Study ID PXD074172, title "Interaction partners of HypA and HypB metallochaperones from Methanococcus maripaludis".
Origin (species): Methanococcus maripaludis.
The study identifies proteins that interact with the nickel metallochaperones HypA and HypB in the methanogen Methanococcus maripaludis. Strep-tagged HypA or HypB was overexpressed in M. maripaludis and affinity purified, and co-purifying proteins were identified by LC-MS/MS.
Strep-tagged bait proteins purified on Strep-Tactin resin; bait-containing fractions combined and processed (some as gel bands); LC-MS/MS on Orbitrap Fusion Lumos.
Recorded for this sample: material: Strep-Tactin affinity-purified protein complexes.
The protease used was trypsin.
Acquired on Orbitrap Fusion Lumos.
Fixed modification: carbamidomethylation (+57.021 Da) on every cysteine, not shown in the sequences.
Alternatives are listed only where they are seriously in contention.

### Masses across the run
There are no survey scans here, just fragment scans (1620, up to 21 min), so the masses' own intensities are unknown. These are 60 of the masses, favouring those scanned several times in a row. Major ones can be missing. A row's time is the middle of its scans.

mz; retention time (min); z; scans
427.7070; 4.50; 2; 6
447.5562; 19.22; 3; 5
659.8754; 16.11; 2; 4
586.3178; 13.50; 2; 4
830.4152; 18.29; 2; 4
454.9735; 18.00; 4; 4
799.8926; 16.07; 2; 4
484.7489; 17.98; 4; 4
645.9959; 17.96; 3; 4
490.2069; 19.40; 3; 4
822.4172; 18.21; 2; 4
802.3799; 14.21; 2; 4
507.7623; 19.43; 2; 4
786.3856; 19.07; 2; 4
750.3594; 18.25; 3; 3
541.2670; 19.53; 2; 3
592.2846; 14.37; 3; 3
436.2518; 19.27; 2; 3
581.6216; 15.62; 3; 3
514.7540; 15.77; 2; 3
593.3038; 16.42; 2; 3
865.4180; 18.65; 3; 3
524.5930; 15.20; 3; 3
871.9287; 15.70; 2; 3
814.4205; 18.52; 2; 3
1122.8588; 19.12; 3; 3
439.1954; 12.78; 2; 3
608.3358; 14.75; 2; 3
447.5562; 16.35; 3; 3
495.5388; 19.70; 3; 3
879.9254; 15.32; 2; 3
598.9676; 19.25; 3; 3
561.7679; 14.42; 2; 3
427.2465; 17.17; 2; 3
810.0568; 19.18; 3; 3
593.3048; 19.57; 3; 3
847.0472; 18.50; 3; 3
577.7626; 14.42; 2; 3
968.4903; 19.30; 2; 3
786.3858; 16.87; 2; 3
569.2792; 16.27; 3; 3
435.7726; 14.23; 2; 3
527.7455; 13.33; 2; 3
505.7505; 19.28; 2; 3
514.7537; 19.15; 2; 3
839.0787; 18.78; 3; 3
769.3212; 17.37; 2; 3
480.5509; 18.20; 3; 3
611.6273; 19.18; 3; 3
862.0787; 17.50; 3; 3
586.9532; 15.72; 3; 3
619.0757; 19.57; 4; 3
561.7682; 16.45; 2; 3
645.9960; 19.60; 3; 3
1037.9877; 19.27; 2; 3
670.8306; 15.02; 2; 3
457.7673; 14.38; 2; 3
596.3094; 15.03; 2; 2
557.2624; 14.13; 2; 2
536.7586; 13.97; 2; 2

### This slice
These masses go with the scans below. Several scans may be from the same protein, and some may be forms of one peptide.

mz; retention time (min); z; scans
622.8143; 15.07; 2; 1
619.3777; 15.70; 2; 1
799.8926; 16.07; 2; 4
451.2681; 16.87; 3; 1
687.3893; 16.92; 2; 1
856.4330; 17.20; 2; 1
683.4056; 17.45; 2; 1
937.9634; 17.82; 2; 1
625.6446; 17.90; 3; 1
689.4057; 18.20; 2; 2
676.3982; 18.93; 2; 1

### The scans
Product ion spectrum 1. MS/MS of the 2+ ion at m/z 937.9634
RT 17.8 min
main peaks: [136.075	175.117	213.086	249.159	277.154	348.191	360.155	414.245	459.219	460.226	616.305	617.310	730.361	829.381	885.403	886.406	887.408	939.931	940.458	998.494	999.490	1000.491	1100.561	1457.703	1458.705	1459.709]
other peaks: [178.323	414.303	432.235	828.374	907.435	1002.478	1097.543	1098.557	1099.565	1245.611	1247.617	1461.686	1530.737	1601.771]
Candidate: YLAAPDFVLGPDSDPAAR
Assignment confidence: 0.99
Alternative assignments: -
Interpreted peaks: 175.117 [y1]; 414.245 [y4]; 616.305 [y6]; 828.374 [y8]; 885.403 [y9]; 998.494 [y10]; 1097.543 [y11]; 277.154 [b2]; 348.191 [b3]; 1461.686 [b14]; 249.159 [a2]; 360.155 [int PDF]; 459.219 [int PDFV]; 136.075 [imm(Y)]

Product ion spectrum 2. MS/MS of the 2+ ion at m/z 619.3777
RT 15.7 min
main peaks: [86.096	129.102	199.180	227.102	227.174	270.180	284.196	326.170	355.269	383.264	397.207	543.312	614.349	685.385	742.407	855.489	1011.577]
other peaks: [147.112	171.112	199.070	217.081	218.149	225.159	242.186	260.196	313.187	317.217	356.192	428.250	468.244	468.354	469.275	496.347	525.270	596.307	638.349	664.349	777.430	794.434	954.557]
Candidate: IIGVIGAAPEVAK
Assignment confidence: 0.99
Alternative assignments: -
Interpreted peaks: 147.112 [y1]; 218.149 [y2]; 317.217 [y3]; 543.312 [y5]; 614.349 [y6]; 685.385 [y7]; 742.407 [y8]; 855.489 [y9]; 428.250 [y9++]; 954.557 [y10]; 1011.577 [y11]; 227.174 [b2]; 284.196 [b3]; 383.264 [b4]; 496.347 [b5]; 129.102 [y1-H2O]; 199.180 [a2]; 355.269 [a4]; 468.354 [a5]; 171.112 [int IG]; 227.102 [int PE]; 270.180 [int IGV]; 313.187 [int IGAA]; 326.170 [int PEV]; 397.207 [int APEV]; 86.096 [imm(L/I)]

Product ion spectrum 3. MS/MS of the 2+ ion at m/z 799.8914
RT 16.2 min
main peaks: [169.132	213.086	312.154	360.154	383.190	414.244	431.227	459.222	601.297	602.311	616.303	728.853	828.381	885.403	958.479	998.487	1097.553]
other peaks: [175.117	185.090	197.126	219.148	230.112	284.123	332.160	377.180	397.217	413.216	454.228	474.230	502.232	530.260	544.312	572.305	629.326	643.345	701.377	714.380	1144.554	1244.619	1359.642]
Compared with scan 1, this peptide measures about 276.14 Da lighter. Shared peaks include scan 1's y1, y4, y6, y8, y9, y10 and y11.
Candidate: AAPDFVLGPDSDPAAR
Assignment confidence: 0.99
Alternative assignments: -
Interpreted peaks: 175.117 [y1]; 414.244 [y4]; 616.303 [y6]; 828.381 [y8]; 885.403 [y9]; 998.487 [y10]; 1097.553 [y11]; 1244.619 [y12]; 1359.642 [y13]; 728.853 [y14++]; 502.232 [b5]; 601.297 [b6]; 714.380 [b7]; 397.217 [y4-NH3]; 474.230 [a5]; 185.090 [int PD-CO]; 213.086 [int PD]; 284.123 [int APD]; 360.154 [int PDF]; 383.190 [int LGPD]; 459.222 [int PDFV]; 572.305 [int PDFVL]; 629.326 [int PDFVLG]

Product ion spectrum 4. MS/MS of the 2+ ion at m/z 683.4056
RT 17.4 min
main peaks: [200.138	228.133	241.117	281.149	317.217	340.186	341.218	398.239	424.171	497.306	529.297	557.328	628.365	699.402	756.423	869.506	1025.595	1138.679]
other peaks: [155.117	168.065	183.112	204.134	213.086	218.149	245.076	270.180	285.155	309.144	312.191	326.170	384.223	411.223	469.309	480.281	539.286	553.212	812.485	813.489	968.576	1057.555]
Candidate: NIIGVIGAAPE[+14.0157]VAK
Assignment confidence: 0.90
Alternative assignments: -
Interpreted peaks: 218.149 [y2]; 317.217 [y3]; 557.328 [y5]; 628.365 [y6]; 699.402 [y7]; 756.423 [y8]; 869.506 [y9]; 968.576 [y10]; 1025.595 [y11]; 1138.679 [y12]; 228.133 [b2]; 341.218 [b3]; 398.239 [b4]; 497.306 [b5]; 480.281 [b5-NH3]; 200.138 [a2]; 469.309 [a5]; 241.117 [int PE[+14.0157]]; 270.180 [int IGV]; 340.186 [int PE[+14.0157]V]; 411.223 [int APE[+14.0157]V]

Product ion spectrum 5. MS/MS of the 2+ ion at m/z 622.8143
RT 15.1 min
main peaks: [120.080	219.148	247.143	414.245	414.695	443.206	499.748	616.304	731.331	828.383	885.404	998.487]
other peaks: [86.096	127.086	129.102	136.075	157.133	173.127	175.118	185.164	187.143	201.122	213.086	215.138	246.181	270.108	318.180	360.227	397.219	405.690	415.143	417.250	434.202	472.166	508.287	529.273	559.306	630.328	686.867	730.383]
Against scan 3, this peptide measures about 354.15 Da lighter. Recurring here: scan 3's y1, y4, y6, y8, y9 and y10. Moved by the same mass: that scan's b6 to 247.143 (b2 here), b7 to 360.227 (b3 here).
Candidate: FVLGPDSDPAAR
Assignment confidence: 0.99
Alternative assignments: -
Interpreted peaks: 175.118 [y1]; 414.245 [y4]; 529.273 [y5]; 616.304 [y6]; 731.331 [y7]; 828.383 [y8]; 414.695 [y8++]; 885.404 [y9]; 443.206 [y9++]; 998.487 [y10]; 499.748 [y10++]; 247.143 [b2]; 360.227 [b3]; 417.250 [b4]; 397.219 [y4-NH3]; 405.690 [y8-H2O++]; 434.202 [y9-H2O++]; 219.148 [a2]; 213.086 [int PD]; 270.108 [int GPD]; 415.143 [int PDSD]; 86.096 [imm(L/I)]; 120.080 [imm(F)]

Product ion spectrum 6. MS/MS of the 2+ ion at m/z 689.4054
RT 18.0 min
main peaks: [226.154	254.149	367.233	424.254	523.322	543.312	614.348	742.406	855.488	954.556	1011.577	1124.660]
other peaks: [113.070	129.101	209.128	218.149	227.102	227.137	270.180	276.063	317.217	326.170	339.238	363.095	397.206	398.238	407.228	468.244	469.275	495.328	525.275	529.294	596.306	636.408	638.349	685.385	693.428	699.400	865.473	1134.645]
Against scan 2, this peptide measures about 140.06 Da heavier. The peaks in common include that scan's y3, y5, y6, y7, y8, y9, y10 and y11. Moved by the same mass: that scan's b2 to 367.233 (b3 here), b3 to 424.254 (b4 here), b4 to 523.322 (b5 here), b5 to 636.408 (b6 here).
Candidate: [+26.0157]-NIIGVIGAAPEVAK
Assignment confidence: 0.85
Alternative assignments: other (prob. 0.15)
Interpreted peaks: 218.149 [y2]; 317.217 [y3]; 543.312 [y5]; 614.348 [y6]; 685.385 [y7]; 742.406 [y8]; 855.488 [y9]; 954.556 [y10]; 1011.577 [y11]; 1124.660 [y12]; 254.149 [b2]; 367.233 [b3]; 424.254 [b4]; 523.322 [b5]; 636.408 [b6]; 693.428 [b7]; 129.101 [y1-H2O]; 407.228 [b4-NH3]; 113.070 [a1]; 226.154 [a2]; 339.238 [a3]; 495.328 [a5]; 227.102 [int PE]; 270.180 [int IGV]; 326.170 [int PEV]; 397.206 [int APEV]

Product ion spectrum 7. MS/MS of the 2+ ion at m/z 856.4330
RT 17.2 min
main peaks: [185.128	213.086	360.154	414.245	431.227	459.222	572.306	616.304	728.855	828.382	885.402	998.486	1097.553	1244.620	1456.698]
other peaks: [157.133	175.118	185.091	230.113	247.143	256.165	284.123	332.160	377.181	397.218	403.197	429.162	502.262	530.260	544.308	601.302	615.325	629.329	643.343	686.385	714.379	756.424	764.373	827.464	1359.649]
Relative to scan 3, the neutral mass is about 113.08 Da heavier. Recurring here: that scan's y6, y8, y9, y10, y11, y12, y13 and y14++. Shifted by that mass: scan 3's b6 to 714.379 (b7 here), b7 to 827.464 (b8 here).
Candidate: LAAPDFVLGPDSDPAAR
Assignment confidence: 0.99
Alternative assignments: -
Interpreted peaks: 175.118 [y1]; 414.245 [y4]; 616.304 [y6]; 828.382 [y8]; 885.402 [y9]; 998.486 [y10]; 1097.553 [y11]; 1244.620 [y12]; 1359.649 [y13]; 1456.698 [y14]; 728.855 [y14++]; 764.373 [y15++]; 185.128 [b2]; 256.165 [b3]; 714.379 [b7]; 827.464 [b8]; 397.218 [y4-NH3]; 157.133 [a2]; 686.385 [a7]; 185.091 [int PD-CO]; 213.086 [int PD]; 247.143 [int FV]; 284.123 [int APD]; 360.154 [int PDF]; 459.222 [int PDFV]; 572.306 [int PDFVL]; 629.329 [int PDFVLG]

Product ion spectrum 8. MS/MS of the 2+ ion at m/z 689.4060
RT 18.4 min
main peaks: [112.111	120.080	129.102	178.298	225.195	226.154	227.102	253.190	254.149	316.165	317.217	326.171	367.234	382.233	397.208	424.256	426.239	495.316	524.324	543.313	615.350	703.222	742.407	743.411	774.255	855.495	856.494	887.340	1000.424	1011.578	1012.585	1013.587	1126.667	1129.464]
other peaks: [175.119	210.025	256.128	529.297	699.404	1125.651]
The same precursor as scan 6 and at about the same time. The peaks in common include that scan's b2, b3, b4, y3, y5, y8, y9 and y11.
Candidate: [+26.0157]-NIIGVIGAAPEVAK
Assignment confidence: 0.85
Alternative assignments: other (prob. 0.15)
Interpreted peaks: 317.217 [y3]; 543.313 [y5]; 742.407 [y8]; 855.495 [y9]; 1011.578 [y11]; 254.149 [b2]; 367.234 [b3]; 424.256 [b4]; 129.102 [y1-H2O]; 226.154 [a2]; 326.171 [int PEV]; 397.208 [int APEV]

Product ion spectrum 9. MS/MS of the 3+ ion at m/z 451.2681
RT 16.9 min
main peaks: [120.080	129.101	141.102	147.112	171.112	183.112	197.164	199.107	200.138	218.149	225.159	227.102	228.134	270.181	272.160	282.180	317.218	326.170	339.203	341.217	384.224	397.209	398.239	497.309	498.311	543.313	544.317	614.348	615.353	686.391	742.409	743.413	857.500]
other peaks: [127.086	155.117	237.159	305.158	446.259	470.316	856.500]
Compared with scan 4, the neutral mass is about 14.01 Da lighter. Recurring here: scan 4's b2, b3, b4, b5, y2 and y3. Shifted by that mass: that scan's y5 to 543.313, y6 to 614.348, y8 to 742.409.
Candidate: NIIGVIGAAPEVAK
Assignment confidence: 0.99
Alternative assignments: -
Interpreted peaks: 147.112 [y1]; 218.149 [y2]; 317.218 [y3]; 446.259 [y4]; 543.313 [y5]; 272.160 [y5++]; 614.348 [y6]; 742.409 [y8]; 228.134 [b2]; 341.217 [b3]; 398.239 [b4]; 497.309 [b5]; 129.101 [y1-H2O]; 200.138 [a2]; 171.112 [int IG]; 199.107 [int PE-CO]; 227.102 [int PE]; 270.181 [int IGV]; 326.170 [int PEV]; 397.209 [int APEV]

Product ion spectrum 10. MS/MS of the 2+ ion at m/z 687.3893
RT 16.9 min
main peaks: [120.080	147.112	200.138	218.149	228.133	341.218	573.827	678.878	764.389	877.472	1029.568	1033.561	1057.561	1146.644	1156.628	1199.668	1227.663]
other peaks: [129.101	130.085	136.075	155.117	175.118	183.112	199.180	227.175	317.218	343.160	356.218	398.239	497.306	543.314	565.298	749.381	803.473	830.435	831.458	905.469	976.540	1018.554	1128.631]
Compared with scan 9, this peptide measures about 21.98 Da heavier. Shared peaks include scan 9's b2, b3, b4, b5, y1, y2 and y3. Moved by the same mass: scan 9's y5 to 565.298, y8 to 764.389.
Candidate: NIIGVIGAAPEVAK with a sodium ion in place of a proton (+21.982 Da); the site is not settled
Assignment confidence: 0.90
Alternative assignments: -
Interpreted peaks: 147.112 [y1]; 218.149 [y2]; 317.218 [y3]; 565.298 [y5]; 764.389 [y8]; 877.472 [y9]; 976.540 [y10]; 1033.561 [y11]; 1146.644 [y12]; 573.827 [y12++]; 228.133 [b2]; 341.218 [b3]; 398.239 [b4]; 497.306 [b5]; 1057.561 [b11]; 1156.628 [b12]; 1227.663 [b13]; 129.101 [y1-H2O]; 130.085 [y1-NH3]; 1128.631 [y12-H2O]; 200.138 [a2]; 1029.568 [a11]; 1199.668 [a13]; 678.878 [precursor-NH3++]; 199.180 [int II-CO]; 227.175 [int II]

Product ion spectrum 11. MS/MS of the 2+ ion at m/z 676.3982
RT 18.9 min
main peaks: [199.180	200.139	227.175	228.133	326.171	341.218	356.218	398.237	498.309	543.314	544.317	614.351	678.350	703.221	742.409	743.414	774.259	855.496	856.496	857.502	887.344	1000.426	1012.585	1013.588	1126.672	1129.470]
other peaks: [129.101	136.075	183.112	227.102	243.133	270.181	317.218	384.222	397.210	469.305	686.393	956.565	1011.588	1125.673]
The same neutral mass as scan 9, at another charge, but 2 min later. The peaks in common include that scan's b2, b3, b4, y3, y5, y6 and y8.
Candidate: NIIGVIGAAPEVAK
Assignment confidence: 0.99
Alternative assignments: -
Interpreted peaks: 317.218 [y3]; 543.314 [y5]; 614.351 [y6]; 742.409 [y8]; 855.496 [y9]; 1011.588 [y11]; 228.133 [b2]; 341.218 [b3]; 398.237 [b4]; 129.101 [y1-H2O]; 200.139 [a2]; 270.181 [int IGV]; 326.171 [int PEV]; 397.210 [int APEV]

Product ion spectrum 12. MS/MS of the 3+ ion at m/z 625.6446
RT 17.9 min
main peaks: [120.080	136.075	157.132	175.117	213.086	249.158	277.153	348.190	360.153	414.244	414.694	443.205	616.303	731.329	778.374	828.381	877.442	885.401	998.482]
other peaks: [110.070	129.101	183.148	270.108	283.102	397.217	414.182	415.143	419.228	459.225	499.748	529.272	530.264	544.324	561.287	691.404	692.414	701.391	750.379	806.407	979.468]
Same neutral mass as scan 1, at another charge and at about the same time. Shared peaks include that scan's b2, b3, y1, y4, y6, y8, y9 and y10.
Candidate: YLAAPDFVLGPDSDPAAR
Assignment confidence: 0.99
Alternative assignments: -
Interpreted peaks: 175.117 [y1]; 414.244 [y4]; 529.272 [y5]; 616.303 [y6]; 731.329 [y7]; 828.381 [y8]; 414.694 [y8++]; 885.401 [y9]; 443.205 [y9++]; 998.482 [y10]; 499.748 [y10++]; 277.153 [b2]; 348.190 [b3]; 419.228 [b4]; 778.374 [b7]; 877.442 [b8]; 397.217 [y4-NH3]; 249.158 [a2]; 750.379 [a7]; 213.086 [int PD]; 270.108 [int GPD]; 360.153 [int PDF]; 415.143 [int PDSD]; 459.225 [int PDFV]; 120.080 [imm(F)]; 136.075 [imm(Y)]

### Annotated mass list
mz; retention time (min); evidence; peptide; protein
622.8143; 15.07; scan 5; FVLGPDSDPAAR; vhuA
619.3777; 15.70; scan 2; IIGVIGAAPEVAK; vhuA
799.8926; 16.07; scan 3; AAPDFVLGPDSDPAAR; vhuA
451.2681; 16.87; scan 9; NIIGVIGAAPEVAK; vhuA
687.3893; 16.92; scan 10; NIIGVIGAAPEVAK + a sodium ion in place of a proton (+21.982 Da) (site open); vhuA
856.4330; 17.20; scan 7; LAAPDFVLGPDSDPAAR; vhuA
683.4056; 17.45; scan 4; NIIGVIGAAPE[+14.0157]VAK; vhuA
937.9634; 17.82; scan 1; YLAAPDFVLGPDSDPAAR; vhuA
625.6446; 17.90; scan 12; YLAAPDFVLGPDSDPAAR; vhuA
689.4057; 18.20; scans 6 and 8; [+26.0157]-NIIGVIGAAPEVAK; vhuA
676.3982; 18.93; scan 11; NIIGVIGAAPEVAK; vhuA

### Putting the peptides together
- Scans 1, 2, 3, 4, 5, 6, 7, 8, 9, 10, 11 and 12: 6 peptides of F420-non-reducing hydrogenase subunit alpha (vhuA, Q6LWL5). These scans cover residues 110-141 of its 418 residues.